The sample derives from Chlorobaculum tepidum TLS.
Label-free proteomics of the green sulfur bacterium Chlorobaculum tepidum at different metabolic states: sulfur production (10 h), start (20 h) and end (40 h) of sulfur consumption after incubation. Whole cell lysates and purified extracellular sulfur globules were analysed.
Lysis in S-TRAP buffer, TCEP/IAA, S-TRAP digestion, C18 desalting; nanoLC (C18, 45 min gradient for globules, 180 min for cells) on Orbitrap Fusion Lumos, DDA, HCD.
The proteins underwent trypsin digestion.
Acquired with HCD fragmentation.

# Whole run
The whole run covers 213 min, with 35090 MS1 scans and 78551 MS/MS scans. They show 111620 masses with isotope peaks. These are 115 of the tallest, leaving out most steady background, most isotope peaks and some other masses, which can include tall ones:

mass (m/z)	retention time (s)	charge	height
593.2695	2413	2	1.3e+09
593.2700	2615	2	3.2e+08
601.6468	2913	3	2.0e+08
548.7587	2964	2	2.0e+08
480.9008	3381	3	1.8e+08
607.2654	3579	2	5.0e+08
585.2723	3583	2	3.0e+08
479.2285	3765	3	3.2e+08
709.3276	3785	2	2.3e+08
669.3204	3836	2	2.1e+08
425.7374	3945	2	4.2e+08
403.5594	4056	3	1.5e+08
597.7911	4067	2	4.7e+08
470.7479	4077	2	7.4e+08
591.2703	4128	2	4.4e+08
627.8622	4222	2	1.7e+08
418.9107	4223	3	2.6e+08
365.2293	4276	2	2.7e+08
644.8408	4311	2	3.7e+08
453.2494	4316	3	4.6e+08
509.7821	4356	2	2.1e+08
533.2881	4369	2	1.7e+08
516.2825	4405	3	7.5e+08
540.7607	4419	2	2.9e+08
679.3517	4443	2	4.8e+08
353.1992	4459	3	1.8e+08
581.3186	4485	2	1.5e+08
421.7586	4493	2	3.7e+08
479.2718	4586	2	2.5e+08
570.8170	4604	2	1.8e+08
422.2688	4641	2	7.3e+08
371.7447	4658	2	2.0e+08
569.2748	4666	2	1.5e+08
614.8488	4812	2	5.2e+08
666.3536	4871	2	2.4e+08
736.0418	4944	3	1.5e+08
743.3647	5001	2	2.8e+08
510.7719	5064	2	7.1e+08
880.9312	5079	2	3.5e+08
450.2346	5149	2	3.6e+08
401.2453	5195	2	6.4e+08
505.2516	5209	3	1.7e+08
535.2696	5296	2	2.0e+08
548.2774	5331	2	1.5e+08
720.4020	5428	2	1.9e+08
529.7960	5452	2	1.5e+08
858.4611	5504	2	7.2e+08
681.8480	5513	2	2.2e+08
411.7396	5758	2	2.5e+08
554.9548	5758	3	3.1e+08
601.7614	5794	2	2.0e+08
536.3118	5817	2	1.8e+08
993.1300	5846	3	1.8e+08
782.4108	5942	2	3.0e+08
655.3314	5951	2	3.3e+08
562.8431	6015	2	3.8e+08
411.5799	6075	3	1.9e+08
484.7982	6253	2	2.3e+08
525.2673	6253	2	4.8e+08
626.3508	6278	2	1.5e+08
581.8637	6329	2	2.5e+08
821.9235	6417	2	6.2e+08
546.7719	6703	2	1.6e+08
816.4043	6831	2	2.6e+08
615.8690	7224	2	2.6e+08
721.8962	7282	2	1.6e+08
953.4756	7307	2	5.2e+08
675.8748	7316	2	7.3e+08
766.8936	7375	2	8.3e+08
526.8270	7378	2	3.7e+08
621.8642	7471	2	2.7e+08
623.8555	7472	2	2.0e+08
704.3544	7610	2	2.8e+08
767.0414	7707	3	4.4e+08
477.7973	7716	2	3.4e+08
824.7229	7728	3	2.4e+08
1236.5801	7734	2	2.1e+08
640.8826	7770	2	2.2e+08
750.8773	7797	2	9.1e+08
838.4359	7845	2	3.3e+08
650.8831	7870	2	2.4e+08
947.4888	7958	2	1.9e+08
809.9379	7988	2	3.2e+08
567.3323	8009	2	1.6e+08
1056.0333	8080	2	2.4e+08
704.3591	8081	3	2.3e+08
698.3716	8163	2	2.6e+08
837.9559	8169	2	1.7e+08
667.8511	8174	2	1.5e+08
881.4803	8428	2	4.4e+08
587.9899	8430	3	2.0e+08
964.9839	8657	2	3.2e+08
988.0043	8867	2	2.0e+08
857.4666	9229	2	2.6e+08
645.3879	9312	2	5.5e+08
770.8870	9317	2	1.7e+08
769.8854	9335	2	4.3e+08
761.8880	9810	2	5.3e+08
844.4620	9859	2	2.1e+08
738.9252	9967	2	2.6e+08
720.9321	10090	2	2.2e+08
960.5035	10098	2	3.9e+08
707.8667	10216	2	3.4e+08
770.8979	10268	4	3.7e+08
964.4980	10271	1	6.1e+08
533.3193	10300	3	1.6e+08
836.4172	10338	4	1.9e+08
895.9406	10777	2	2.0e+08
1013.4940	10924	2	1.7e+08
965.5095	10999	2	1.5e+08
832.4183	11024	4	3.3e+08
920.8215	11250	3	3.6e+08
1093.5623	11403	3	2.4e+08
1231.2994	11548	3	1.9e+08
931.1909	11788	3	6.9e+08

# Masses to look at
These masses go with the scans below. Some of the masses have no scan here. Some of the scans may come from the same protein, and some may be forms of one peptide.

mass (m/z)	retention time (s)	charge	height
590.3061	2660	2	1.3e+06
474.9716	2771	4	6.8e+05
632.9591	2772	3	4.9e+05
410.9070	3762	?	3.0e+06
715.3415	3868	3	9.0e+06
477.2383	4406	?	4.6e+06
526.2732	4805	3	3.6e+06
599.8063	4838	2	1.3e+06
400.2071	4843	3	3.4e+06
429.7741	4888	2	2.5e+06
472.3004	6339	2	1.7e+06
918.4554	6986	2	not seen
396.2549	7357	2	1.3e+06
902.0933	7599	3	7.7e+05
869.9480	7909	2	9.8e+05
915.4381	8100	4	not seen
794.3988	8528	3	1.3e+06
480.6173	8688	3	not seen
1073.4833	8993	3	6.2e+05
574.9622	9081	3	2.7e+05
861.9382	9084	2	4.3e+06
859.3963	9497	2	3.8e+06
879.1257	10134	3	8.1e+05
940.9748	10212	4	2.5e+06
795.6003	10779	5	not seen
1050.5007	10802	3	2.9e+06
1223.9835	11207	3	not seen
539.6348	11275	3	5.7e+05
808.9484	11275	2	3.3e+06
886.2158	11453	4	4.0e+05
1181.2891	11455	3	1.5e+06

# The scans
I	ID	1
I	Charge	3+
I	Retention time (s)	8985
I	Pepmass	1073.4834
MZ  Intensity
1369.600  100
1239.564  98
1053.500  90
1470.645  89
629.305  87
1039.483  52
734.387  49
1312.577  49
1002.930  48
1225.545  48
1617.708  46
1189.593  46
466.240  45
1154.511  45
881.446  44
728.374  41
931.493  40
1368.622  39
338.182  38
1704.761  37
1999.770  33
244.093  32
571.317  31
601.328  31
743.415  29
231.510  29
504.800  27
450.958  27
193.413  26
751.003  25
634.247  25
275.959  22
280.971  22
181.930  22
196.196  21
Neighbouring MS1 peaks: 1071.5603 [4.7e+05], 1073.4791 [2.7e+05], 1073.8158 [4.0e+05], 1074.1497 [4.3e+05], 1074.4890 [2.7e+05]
Likeliest peptide: unidentified

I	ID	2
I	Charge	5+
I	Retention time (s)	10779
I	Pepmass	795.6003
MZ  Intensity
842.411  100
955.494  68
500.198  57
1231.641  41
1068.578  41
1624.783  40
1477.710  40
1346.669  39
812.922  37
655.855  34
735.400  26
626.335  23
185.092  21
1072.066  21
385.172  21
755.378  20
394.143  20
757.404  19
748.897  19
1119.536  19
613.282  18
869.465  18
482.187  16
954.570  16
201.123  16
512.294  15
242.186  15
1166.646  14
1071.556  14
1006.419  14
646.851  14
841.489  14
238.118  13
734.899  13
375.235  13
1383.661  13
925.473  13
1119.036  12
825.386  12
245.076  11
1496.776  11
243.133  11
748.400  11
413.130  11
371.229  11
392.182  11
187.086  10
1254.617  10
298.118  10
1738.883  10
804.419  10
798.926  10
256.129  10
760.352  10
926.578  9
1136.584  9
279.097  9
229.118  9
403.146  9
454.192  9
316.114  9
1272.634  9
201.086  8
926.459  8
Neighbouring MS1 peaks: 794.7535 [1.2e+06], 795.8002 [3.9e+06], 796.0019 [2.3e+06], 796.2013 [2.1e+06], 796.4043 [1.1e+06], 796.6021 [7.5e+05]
Likeliest peptide: LKETVNRLPDGSWQLPSAEDIFMDYLLSENHSIR (very high)
Labelled peaks: 185.092 int. PS; 201.086 int. AE; 201.123 int. TV; 229.118 int. DI; 238.118 int. PSA-18; 242.186 b2; 245.076 int. ED; 256.129 int. PSA; 279.097 int. DY; 316.114 int. AED; 371.229 b3; 375.235 y3; 385.172 int. PSAE; 392.182 int. DYL; 394.143 int. FMD; 403.146 int. SAED; 500.198 int. PSAED; 512.294 y4; 613.282 int. PSAEDI; 626.335 y5; 646.851 b12-18(2+); 655.855 b12(2+); 748.897 b13(2+); 755.378 y6; 804.419 b14-17(2+); 812.922 b14(2+); 825.386 y7-17; 841.489 b7; 842.411 y7; 869.465 b15(2+); 926.578 a8; 954.570 b8; 955.494 y8; 1068.578 y9; 1119.036 y19(2+); 1119.536 y19(2+) 13C; 1166.646 b10; 1231.641 y10; 1346.669 y11; 1477.710 y12; 1496.776 b13; 1624.783 y13

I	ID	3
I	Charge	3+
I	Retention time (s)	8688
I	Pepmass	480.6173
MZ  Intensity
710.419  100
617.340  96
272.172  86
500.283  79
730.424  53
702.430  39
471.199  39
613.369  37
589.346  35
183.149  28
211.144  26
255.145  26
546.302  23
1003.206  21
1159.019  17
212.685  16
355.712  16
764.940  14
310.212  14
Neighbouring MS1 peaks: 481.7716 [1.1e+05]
Likeliest peptide: LREFALPLVEPR (very high)
Labelled peaks: 183.149 int. LP-28; 211.144 int. LP; 255.145 y2-17; 272.172 y2; 310.212 int. PLV; 355.712 y6(2+); 500.283 y4; 546.302 b4; 589.346 a5; 613.369 y5; 617.340 b5; 702.430 a6; 710.419 y6; 730.424 b6

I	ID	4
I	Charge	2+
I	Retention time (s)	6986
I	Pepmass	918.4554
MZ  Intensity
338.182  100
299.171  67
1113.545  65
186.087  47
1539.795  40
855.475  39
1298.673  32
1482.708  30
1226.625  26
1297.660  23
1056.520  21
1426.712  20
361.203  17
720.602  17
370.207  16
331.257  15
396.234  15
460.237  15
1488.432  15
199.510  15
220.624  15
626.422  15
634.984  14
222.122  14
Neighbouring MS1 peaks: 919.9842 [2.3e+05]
Likeliest peptide: no peptide assigned

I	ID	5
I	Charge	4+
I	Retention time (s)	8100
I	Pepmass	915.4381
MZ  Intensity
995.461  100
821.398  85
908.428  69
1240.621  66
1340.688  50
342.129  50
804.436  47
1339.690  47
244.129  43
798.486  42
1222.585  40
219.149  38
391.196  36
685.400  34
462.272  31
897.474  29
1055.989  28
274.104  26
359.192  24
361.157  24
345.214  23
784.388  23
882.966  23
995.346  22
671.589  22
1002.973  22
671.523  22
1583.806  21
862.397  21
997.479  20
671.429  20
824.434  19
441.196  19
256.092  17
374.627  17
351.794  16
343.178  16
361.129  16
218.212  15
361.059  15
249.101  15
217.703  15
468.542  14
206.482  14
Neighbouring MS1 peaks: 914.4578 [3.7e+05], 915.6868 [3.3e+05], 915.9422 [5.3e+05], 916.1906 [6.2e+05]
Likeliest peptide: ESGLPDEVKQHYINASPEDVEVNLSSPTGYPMR (low)
Labelled peaks: 256.092 b3-18; 274.104 b3; 342.129 int. PDE; 391.196 int. YIN; 441.196 int. PDEV; 821.398 y7; 908.428 y8; 995.461 y9; 1222.585 y11

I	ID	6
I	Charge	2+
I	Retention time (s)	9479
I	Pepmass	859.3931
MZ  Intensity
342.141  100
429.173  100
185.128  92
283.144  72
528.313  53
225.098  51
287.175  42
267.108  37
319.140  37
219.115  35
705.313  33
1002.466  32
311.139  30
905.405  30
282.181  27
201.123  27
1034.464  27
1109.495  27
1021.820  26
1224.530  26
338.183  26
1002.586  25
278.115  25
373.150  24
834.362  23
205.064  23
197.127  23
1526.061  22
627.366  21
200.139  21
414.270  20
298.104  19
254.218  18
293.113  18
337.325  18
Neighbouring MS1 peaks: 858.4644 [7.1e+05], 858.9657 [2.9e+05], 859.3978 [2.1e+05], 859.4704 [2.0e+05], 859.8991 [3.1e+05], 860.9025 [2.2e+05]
Likeliest peptide: LAFYNGFAEYLSHEG (very high)
Labelled peaks: 185.128 b2; 319.140 int. NGF; 338.183 int. LSH; 342.141 y3; 429.173 y4; 705.313 y6; 834.362 y7; 905.405 y8; 1034.464 y9-18; 1109.495 y10

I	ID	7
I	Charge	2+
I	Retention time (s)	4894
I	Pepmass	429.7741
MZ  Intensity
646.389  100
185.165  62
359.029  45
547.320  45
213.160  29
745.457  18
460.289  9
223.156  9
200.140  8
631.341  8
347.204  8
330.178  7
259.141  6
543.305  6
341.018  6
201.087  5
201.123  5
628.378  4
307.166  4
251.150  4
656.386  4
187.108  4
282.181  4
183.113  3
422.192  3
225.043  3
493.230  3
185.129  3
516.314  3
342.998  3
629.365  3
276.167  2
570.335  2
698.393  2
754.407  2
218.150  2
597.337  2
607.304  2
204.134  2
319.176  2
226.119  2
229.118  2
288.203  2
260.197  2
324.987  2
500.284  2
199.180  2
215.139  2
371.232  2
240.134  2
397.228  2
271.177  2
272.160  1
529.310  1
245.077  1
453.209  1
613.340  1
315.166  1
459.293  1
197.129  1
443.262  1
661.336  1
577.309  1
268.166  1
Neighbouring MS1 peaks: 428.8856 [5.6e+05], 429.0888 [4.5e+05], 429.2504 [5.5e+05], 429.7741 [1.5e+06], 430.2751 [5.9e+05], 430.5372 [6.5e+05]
Likeliest peptide: IVVSIATR (very high)
Labelled peaks: 183.113 int. SI-18; 185.129 int. IA; 185.165 a2; 187.108 int. VS; 201.123 int. SI; 213.160 b2; 259.141 y2-17; 272.160 int. SIA; 276.167 y2; 330.178 y3-17; 347.204 y3; 371.232 int. VSIA; 443.262 y4-17; 460.289 y4; 529.310 y5-18; 547.320 y5; 628.378 y6-18; 629.365 y6-17; 646.389 y6; 745.457 y7

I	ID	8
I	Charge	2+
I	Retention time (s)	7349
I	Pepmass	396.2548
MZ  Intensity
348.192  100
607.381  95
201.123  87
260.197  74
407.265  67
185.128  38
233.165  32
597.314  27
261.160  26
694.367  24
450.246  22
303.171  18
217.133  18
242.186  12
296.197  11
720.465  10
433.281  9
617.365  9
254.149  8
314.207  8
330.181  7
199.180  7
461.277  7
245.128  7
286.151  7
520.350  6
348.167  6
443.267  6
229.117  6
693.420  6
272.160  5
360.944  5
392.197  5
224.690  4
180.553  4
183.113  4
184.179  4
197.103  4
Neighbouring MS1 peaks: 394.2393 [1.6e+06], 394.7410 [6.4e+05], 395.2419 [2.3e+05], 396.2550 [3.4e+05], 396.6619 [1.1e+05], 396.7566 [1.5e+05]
Likeliest peptide: ALSIFLK (very high)
Labelled peaks: 185.128 b2; 242.186 y2-18; 254.149 b3-18; 260.197 y2; 272.160 b3; 296.197 int. LSI-18; 314.207 int. LSI; 330.181 int. SIF-18; 348.192 int. SIF; 407.265 y3; 461.277 int. LSIF; 520.350 y4; 607.381 y5; 720.465 y6

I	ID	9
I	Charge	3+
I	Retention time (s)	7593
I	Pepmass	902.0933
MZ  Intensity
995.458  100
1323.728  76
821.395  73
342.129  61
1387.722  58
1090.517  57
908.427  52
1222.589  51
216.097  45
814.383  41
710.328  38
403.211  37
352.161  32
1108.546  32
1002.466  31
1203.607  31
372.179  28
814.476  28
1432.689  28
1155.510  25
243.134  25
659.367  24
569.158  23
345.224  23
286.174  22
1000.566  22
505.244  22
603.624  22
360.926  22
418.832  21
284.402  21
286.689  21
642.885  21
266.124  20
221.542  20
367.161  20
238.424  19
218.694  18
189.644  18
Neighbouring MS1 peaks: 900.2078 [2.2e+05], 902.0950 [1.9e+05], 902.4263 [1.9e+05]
Likeliest peptide: QHYINASPEDVEVNLSSPTGYPMR (high)
Labelled peaks: 266.124 b2; 342.129 int. PED; 403.211 y3; 710.328 b6-17; 814.383 b7; 821.395 y7; 908.427 y8; 995.458 y9; 1108.546 y10; 1155.510 b10; 1222.589 y11; 1432.689 y13-18

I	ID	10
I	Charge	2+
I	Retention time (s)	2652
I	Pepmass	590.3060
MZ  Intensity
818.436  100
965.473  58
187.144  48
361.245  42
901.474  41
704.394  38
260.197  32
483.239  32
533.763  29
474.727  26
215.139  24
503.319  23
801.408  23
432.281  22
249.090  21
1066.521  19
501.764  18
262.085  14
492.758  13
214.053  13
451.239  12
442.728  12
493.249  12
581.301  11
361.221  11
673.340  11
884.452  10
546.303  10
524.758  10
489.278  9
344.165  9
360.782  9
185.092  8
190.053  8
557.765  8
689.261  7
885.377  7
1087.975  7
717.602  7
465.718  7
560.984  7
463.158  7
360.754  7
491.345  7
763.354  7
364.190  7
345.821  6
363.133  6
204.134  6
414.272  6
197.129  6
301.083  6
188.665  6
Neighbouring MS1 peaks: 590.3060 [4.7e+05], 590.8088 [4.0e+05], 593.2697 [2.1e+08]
Likeliest peptide: LTM[Oxidation]NNSAATLK (very high)
Labelled peaks: 187.144 a2; 197.129 b2-18; 215.139 b2; 249.090 int. TM[Oxidation]; 260.197 y2; 262.085 int. M[Oxidation]N; 344.165 b3-18; 361.245 y3; 363.133 int. TM[Oxidation]N; 414.272 y4-18; 432.281 y4; 451.239 y9-64(2+); 463.158 int. M[Oxidation]NNS; 474.727 y9-17(2+); 483.239 y9(2+); 501.764 y10-64(2+); 503.319 y5; 524.758 y10-18(2+); 533.763 y10(2+); 581.301 precursor-18(2+); 704.394 y7; 801.408 y8-17; 818.436 y8; 901.474 y9-64; 965.473 y9; 1066.521 y10

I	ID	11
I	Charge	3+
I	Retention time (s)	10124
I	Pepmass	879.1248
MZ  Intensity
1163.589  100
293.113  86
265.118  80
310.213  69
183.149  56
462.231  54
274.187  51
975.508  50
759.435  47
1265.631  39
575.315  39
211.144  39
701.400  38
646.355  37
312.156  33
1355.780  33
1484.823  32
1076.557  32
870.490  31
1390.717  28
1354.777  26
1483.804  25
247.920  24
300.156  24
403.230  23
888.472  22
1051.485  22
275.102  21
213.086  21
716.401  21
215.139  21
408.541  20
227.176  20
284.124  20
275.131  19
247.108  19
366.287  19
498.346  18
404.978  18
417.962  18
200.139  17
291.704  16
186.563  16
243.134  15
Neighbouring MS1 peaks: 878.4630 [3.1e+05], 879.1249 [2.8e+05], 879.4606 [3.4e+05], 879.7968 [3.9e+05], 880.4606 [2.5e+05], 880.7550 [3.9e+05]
Likeliest peptide: EYIPIVIGGM[Oxidation]GVNISTSELALSAER (high)
Labelled peaks: 183.149 int. IP-28; 211.144 int. IP; 215.139 int. EL-28; 243.134 int. EL; 265.118 a2; 275.102 b2-18; 293.113 b2; 310.213 int. PIV; 462.231 y4; 575.315 y5; 646.355 y6; 759.435 y7; 888.472 y8; 975.508 y9; 1076.557 y10; 1163.589 y11; 1390.717 y13

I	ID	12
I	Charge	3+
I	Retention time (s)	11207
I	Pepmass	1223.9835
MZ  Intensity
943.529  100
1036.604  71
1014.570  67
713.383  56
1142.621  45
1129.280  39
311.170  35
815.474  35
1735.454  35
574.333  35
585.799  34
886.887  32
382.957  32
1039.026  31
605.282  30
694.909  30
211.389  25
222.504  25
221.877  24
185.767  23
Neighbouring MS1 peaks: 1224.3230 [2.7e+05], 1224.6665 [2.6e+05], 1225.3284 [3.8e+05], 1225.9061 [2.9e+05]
Likeliest peptide: KENLDIPIIPAGGIFTGTDAVEYLQAGAAAVQVATR (low)
Labelled peaks: 574.333 y5; 713.383 b6; 815.474 y8; 943.529 y10; 1014.570 y11; 1036.604 b9; 1142.621 y12

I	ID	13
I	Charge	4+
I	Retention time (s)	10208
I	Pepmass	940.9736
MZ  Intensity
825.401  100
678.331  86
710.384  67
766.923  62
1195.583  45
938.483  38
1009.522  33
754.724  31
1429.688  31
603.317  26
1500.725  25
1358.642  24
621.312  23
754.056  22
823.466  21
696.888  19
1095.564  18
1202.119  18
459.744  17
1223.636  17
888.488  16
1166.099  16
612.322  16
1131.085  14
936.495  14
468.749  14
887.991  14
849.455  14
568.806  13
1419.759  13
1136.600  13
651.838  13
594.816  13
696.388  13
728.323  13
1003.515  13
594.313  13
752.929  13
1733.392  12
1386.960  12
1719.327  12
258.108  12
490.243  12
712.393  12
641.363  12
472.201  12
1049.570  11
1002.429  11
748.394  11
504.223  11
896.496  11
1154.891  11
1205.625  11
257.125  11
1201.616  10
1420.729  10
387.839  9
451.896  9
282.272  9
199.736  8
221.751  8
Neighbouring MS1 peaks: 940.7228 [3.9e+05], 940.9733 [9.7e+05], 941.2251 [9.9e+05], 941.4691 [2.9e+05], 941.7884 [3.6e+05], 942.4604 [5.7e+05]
Likeliest peptide: no peptide assigned
Several fragments fit a peptide of similar m/z: LRLEEAHSLSSPVIIENDANAAAYGEAIFGGGNAFR (4+, m/z 940.72): 621.312 y6; 641.363 b5; 678.331 y7; 825.401 y8; 849.455 b7; 936.495 b8; 938.483 y9; 1009.522 y10; 1049.570 b9; 1136.600 b10; 1195.583 y12; 1223.636 b11; 1358.642 y13; 1419.759 b13; 1429.688 y14; 1500.725 y15

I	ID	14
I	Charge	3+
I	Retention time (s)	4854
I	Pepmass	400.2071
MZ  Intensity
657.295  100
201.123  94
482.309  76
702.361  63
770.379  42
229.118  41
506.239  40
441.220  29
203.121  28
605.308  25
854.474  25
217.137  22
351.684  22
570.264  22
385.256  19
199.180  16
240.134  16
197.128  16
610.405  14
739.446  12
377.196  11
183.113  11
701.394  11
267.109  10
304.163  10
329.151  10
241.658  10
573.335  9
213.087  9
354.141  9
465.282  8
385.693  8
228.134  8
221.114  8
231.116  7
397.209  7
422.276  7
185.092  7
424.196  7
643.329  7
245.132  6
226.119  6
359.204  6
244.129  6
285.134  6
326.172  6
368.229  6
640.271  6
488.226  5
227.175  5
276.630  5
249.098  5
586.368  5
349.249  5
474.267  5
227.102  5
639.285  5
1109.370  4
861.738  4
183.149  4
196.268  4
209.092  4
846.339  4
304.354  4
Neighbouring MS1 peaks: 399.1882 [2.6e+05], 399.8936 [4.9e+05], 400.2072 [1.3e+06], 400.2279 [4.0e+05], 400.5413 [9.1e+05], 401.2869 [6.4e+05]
Likeliest peptide: SLDLISEHER (very high)
Labelled peaks: 183.113 b2-18; 201.123 b2; 221.114 y3(2+); 276.630 y4-18(2+); 304.163 y2; 329.151 y5(2+); 354.141 int. SEH; 385.693 y6(2+); 424.196 y3-17; 441.220 y3; 570.264 y4; 639.285 y5-18; 640.271 y5-17; 657.295 y5; 770.379 y6

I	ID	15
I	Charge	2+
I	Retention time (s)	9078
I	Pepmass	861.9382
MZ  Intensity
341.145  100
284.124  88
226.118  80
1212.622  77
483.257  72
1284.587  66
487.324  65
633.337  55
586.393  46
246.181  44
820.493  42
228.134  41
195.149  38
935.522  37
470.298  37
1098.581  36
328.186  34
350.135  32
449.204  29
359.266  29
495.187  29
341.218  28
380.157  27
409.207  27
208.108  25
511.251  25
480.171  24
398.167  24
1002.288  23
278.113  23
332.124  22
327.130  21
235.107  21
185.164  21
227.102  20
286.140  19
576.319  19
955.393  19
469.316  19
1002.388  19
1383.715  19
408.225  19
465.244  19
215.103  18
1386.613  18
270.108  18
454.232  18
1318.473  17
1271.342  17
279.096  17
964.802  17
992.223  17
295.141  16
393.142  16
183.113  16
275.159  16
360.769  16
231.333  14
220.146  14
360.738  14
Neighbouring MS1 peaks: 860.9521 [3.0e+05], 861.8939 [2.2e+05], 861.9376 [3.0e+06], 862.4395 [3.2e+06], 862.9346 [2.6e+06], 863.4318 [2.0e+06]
Likeliest peptide: GPADGINYDSFVQLVK (very high)
Labelled peaks: 208.108 b3-18; 226.118 b3; 246.181 y2; 284.124 int. PAD; 286.140 int. DGI; 332.124 int. DSF-18; 341.145 b4; 341.218 int. VQL; 350.135 int. DSF; 359.266 y3; 380.157 b5-18; 393.142 int. NYD; 398.167 b5; 449.204 int. DSFV; 454.232 int. PADGI; 469.316 y4-18; 470.298 y4-17; 480.171 int. NYDS; 483.257 a6; 487.324 y4; 511.251 b6; 586.393 y5; 820.493 y7; 935.522 y8; 1098.581 y9; 1212.622 y10

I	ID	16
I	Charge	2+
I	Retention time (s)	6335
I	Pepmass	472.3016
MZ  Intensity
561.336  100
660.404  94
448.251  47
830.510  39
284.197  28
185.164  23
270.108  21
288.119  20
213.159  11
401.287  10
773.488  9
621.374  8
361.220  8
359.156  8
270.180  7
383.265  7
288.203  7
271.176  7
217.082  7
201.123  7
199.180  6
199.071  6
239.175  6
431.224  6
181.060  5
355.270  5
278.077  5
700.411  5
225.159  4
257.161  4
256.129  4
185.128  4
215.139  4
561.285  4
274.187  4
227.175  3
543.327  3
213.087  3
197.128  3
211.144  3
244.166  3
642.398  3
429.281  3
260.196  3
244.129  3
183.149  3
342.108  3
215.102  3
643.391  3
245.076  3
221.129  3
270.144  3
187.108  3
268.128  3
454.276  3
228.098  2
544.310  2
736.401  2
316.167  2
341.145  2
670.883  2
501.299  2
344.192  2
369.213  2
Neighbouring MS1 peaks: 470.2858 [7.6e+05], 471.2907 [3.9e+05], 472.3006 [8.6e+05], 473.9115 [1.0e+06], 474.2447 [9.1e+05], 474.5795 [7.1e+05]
Likeliest peptide: LGIVISSVR (very high)
Labelled peaks: 185.164 int. IV-28; 187.108 int. SV; 201.123 int. IS; 213.159 int. IV; 257.161 y2-17; 270.180 int. GIV; 274.187 y2; 284.197 b3; 344.192 y3-17; 355.270 a4; 361.220 y3; 383.265 b4; 431.224 y4-17; 448.251 y4; 543.327 y5-18; 544.310 y5-17; 561.336 y5; 642.398 y6-18; 660.404 y6; 773.488 y7; 830.510 y8

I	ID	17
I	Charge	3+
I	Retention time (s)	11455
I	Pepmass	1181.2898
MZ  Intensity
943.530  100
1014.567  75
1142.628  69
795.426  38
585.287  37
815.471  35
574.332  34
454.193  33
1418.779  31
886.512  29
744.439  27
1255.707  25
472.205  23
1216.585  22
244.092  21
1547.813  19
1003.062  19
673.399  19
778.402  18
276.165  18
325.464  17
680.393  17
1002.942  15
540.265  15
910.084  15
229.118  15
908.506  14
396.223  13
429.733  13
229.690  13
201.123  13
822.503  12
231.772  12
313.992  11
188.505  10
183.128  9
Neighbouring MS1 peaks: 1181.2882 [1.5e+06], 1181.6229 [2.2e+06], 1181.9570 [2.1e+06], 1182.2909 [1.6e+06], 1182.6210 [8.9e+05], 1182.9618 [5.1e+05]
Likeliest peptide: ENLDIPIIPAGGIFTGTDAVEYLQAGAAAVQVATR (very high)
Labelled peaks: 201.123 int. LD-28; 229.118 int. LD; 244.092 b2; 276.165 y2; 396.223 int. PAGGI; 454.193 b4-18; 472.205 b4; 574.332 y5; 585.287 b5; 673.399 y6; 744.439 y7; 778.402 b7-17; 795.426 b7; 815.471 y8; 886.512 y9; 908.506 b8; 943.530 y10; 1014.567 y11; 1142.628 y12; 1255.707 y13; 1418.779 y14; 1547.813 y15

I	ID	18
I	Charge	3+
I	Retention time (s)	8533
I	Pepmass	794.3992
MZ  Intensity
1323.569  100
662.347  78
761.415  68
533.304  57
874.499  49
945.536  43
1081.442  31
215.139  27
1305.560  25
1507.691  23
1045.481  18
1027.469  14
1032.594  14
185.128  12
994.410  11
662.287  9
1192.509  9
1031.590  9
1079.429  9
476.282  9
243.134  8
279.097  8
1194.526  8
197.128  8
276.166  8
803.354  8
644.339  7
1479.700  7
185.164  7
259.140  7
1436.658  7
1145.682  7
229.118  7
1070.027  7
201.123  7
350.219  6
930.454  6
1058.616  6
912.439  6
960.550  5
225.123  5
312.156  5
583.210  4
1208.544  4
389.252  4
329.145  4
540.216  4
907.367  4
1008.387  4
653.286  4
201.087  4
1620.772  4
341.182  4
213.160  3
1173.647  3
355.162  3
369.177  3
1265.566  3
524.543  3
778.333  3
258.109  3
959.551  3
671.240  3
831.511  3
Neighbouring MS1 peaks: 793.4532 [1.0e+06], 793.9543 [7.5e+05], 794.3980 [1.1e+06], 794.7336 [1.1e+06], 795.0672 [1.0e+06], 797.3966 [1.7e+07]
Likeliest peptide: EISSERLDDYDIALVEGSITR (very high)
Labelled peaks: 185.128 int. IA; 185.164 int. LV-28; 201.123 int. IS; 213.160 int. LV; 215.139 a2; 225.123 b2-18; 229.118 int. LD; 243.134 b2; 259.140 y2-17; 276.166 y2; 279.097 int. DY; 312.156 b3-18; 389.252 y3; 476.282 y4; 533.304 y5; 644.339 y6-18; 653.286 b11-18(2+); 662.287 b11(2+); 662.347 y6; 761.415 y7; 874.499 y8; 912.439 b8-18; 930.454 b8; 945.536 y9; 1027.469 b9-18; 1045.481 b9; 1058.616 y10; 1070.027 y19(2+); 1173.647 y11; 1208.544 b10; 1305.560 b11-18; 1323.569 b11; 1436.658 b12; 1479.700 a13; 1507.691 b13; 1620.772 b14

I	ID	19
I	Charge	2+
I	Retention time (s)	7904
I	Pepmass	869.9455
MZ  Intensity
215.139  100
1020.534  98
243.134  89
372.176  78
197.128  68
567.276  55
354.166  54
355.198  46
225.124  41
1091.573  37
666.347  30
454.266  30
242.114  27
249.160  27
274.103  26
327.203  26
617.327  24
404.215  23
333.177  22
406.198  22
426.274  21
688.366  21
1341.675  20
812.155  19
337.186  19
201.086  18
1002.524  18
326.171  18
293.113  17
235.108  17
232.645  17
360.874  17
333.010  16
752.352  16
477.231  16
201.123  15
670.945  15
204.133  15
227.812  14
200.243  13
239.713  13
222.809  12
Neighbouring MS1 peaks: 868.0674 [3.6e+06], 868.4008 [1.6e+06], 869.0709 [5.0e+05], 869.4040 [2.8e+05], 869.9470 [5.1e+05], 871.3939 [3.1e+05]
Likeliest peptide: EIELYAPGSIVYAEGK (very high)
Labelled peaks: 201.086 int. AE; 201.123 int. SI; 204.133 y2; 215.139 a2; 225.124 b2-18; 235.108 int. YA; 242.114 int. PGS; 243.134 b2; 333.177 y3; 354.166 b3-18; 355.198 int. PGSI; 372.176 b3; 404.215 y4; 406.198 int. ELY; 454.266 int. PGSIV; 477.231 int. ELYA; 567.276 y5; 617.327 int. PGSIVY; 666.347 y6; 1002.524 y10-18; 1020.534 y10; 1091.573 y11

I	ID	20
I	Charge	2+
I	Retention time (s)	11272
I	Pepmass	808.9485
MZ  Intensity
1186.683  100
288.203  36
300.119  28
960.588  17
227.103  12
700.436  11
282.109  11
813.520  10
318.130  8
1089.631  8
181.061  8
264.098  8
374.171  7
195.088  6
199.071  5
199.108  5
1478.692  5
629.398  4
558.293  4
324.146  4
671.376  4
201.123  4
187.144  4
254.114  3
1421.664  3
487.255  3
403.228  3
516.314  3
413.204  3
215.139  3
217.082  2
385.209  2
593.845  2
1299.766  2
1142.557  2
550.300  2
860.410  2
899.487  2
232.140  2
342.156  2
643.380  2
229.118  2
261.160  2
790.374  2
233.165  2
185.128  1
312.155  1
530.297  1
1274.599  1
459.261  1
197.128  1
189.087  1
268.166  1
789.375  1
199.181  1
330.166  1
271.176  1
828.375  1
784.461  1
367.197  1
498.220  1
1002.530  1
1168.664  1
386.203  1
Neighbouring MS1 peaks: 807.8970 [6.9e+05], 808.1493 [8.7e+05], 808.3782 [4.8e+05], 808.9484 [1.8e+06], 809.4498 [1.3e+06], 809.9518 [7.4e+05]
Likeliest peptide: ESTLPEFLALLDIR (very high)
Labelled peaks: 185.128 int. LA; 187.144 int. TL-28; 189.087 a2; 197.128 int. TL-18; 199.071 b2-18; 199.108 int. PE-28; 201.123 int. LD-28; 215.139 int. TL; 217.082 b2; 227.103 int. PE; 229.118 int. LD; 233.165 int. FL-28; 261.160 int. FL; 271.176 y2-17; 288.203 y2; 300.119 b3-18; 318.130 b3; 374.171 int. PEF; 386.203 y3-17; 403.228 y3; 413.204 b4-18; 487.255 int. LPEF; 516.314 y4; 558.293 int. PEFLA; 593.845 y10(2+); 629.398 y5; 671.376 int. PEFLAL; 700.436 y6; 813.520 y7; 960.588 y8; 1089.631 y9; 1168.664 y10-18; 1186.683 y10; 1299.766 y11

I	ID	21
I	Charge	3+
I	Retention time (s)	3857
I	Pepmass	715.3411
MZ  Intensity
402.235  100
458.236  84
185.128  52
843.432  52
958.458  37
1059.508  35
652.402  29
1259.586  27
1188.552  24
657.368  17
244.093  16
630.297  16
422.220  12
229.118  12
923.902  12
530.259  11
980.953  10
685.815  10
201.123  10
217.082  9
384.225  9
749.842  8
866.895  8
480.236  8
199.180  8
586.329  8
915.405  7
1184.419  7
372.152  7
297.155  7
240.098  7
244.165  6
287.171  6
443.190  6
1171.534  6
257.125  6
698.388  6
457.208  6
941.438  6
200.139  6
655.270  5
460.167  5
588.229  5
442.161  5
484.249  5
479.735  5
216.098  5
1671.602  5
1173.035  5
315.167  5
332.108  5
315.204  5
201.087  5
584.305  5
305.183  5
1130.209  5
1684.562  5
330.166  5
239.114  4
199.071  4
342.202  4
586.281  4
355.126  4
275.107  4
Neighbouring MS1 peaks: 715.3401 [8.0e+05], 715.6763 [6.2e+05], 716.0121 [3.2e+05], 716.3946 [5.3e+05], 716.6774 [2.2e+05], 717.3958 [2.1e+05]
Likeliest peptide: ALLDTDQQAETNGEAKPARD via the M+1 peak (moderate)
Labelled peaks: 185.128 b2; 330.166 int. LDT; 332.108 int. DTD; 342.202 int. LLD; 372.152 int. DQQ; 422.220 y8(2+); 443.190 int. DQQA; 458.236 y4; 460.167 int. DTDQ; 586.329 y5; 657.368 y6; 843.432 y8

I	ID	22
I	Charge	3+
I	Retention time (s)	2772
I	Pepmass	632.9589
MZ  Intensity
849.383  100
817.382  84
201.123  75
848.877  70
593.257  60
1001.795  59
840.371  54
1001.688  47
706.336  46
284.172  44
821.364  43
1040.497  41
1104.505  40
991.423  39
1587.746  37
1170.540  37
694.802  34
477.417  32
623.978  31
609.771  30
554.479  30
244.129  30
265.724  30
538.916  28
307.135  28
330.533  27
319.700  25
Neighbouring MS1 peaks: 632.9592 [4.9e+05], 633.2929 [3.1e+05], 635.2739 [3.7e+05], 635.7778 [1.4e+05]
Likeliest peptide: TVYGDKEIDTM[Oxidation]QESHK (high)
Labelled peaks: 201.123 b2; 284.172 y2; 840.371 y14-17(2+); 848.877 y14(2+); 849.383 y14(2+) 13C; 991.423 y8; 1040.497 y9-64; 1104.505 y9

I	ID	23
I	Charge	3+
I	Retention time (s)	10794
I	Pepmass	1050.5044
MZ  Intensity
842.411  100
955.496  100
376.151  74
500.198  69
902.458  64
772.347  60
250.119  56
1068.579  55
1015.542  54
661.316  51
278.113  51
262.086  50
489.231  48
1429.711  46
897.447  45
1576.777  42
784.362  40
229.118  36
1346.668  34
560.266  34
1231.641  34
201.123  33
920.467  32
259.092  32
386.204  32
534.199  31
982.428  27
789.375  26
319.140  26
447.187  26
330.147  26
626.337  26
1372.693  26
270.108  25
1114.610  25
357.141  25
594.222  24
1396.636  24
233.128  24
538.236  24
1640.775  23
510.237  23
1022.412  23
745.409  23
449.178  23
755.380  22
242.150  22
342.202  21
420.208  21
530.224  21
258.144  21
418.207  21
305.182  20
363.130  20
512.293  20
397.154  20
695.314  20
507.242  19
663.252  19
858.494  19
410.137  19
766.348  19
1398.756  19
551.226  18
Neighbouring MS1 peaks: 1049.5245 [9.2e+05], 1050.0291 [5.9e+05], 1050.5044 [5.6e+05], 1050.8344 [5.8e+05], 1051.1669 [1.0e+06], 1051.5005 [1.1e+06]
Against scan 2, this peptide measures about 824.47 Da lighter. Shared peaks include that scan's y4, y5, y6, y7, y8, y9, y10 and y11.
Likeliest peptide: LPDGSWQLPSAEDIFM[Oxidation]DYLLSENHSIR (high)
Labelled peaks: 270.108 int. PDG; 357.141 int. PDGS; 410.137 int. FM[Oxidation]D; 500.198 int. PSAED; 512.293 y4; 626.337 y5; 755.380 y6; 766.348 b7-18; 784.362 b7; 842.411 y7; 897.447 b8; 955.496 y8; 1068.579 y9; 1231.641 y10; 1346.668 y11; 1396.636 b13; 1429.711 y12-64; 1576.777 y13-64; 1640.775 y13

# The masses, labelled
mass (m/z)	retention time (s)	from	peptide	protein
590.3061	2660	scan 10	LTM[Oxidation]NNSAATLK	Uncharacterized protein (Q8KFC9)
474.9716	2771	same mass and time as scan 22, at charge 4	TVYGDKEIDTM[Oxidation]QESHK	hydD
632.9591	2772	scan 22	TVYGDKEIDTM[Oxidation]QESHK	hydD
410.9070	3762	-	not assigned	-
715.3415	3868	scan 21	ALLDTDQQAETNGEAKPARD via the M+1 peak (uncertain)	pnp, if the peptide is right
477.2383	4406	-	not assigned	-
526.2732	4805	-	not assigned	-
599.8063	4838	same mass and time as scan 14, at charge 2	SLDLISEHER	Uncharacterized protein (Q8KFC9)
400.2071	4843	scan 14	SLDLISEHER	Uncharacterized protein (Q8KFC9)
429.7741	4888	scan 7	IVVSIATR	hydD
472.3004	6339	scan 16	LGIVISSVR	Uncharacterized protein (Q8KFC9)
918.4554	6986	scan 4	not assigned	-
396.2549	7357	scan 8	ALSIFLK	Uncharacterized protein (Q8KFC9)
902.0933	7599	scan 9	QHYINASPEDVEVNLSSPTGYPMR	Uncharacterized protein (Q8KFC9)
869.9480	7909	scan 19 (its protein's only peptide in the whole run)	EIELYAPGSIVYAEGK	UDP-N-acetyl glucosamine 2-epimerase (Q8KDA0) (rests on one peptide)
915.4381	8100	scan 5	ESGLPDEVKQHYINASPEDVEVNLSSPTGYPMR (uncertain)	Uncharacterized protein (Q8KFC9), if the peptide is right
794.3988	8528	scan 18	EISSERLDDYDIALVEGSITR	hydD
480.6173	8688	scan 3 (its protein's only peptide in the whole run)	LREFALPLVEPR	ogt (rests on one peptide)
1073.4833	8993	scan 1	not assigned	-
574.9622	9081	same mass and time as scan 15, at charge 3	GPADGINYDSFVQLVK	hydD
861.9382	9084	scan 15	GPADGINYDSFVQLVK	hydD
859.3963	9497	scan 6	LAFYNGFAEYLSHEG	hydD
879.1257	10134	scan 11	EYIPIVIGGM[Oxidation]GVNISTSELALSAER	Uncharacterized protein (Q8KFC9)
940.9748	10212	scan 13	not assigned	-
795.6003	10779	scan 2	LKETVNRLPDGSWQLPSAEDIFMDYLLSENHSIR	Uncharacterized protein (Q8KFC9)
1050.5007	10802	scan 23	LPDGSWQLPSAEDIFM[Oxidation]DYLLSENHSIR	Uncharacterized protein (Q8KFC9)
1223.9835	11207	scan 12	KENLDIPIIPAGGIFTGTDAVEYLQAGAAAVQVATR (uncertain)	Uncharacterized protein (Q8KFC9), if the peptide is right
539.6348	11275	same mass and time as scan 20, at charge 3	ESTLPEFLALLDIR	hydD
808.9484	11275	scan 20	ESTLPEFLALLDIR	hydD
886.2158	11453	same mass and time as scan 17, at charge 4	ENLDIPIIPAGGIFTGTDAVEYLQAGAAAVQVATR	Uncharacterized protein (Q8KFC9)
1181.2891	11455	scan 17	ENLDIPIIPAGGIFTGTDAVEYLQAGAAAVQVATR	Uncharacterized protein (Q8KFC9)

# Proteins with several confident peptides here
- Scans 2, 8, 9, 10, 11, 14, 16, 17 and 23: 9 peptides of Uncharacterized protein (CT0398, Q8KFC9). These scans cover residues 14-38, 118-128, 152-161, 167-182, 231-265, 280-303 and 379-412 of its 420 residues. Scans 5 and 12 may belong here too.
- Scans 6, 7, 15, 18, 20 and 22: 6 peptides of Hydrogenase/sulfur reductase, delta subunit (hydD, Q8KB96). These scans cover residues 32-45, 49-69, 113-128, 152-159, 213-228 and 241-255 of its 255 residues.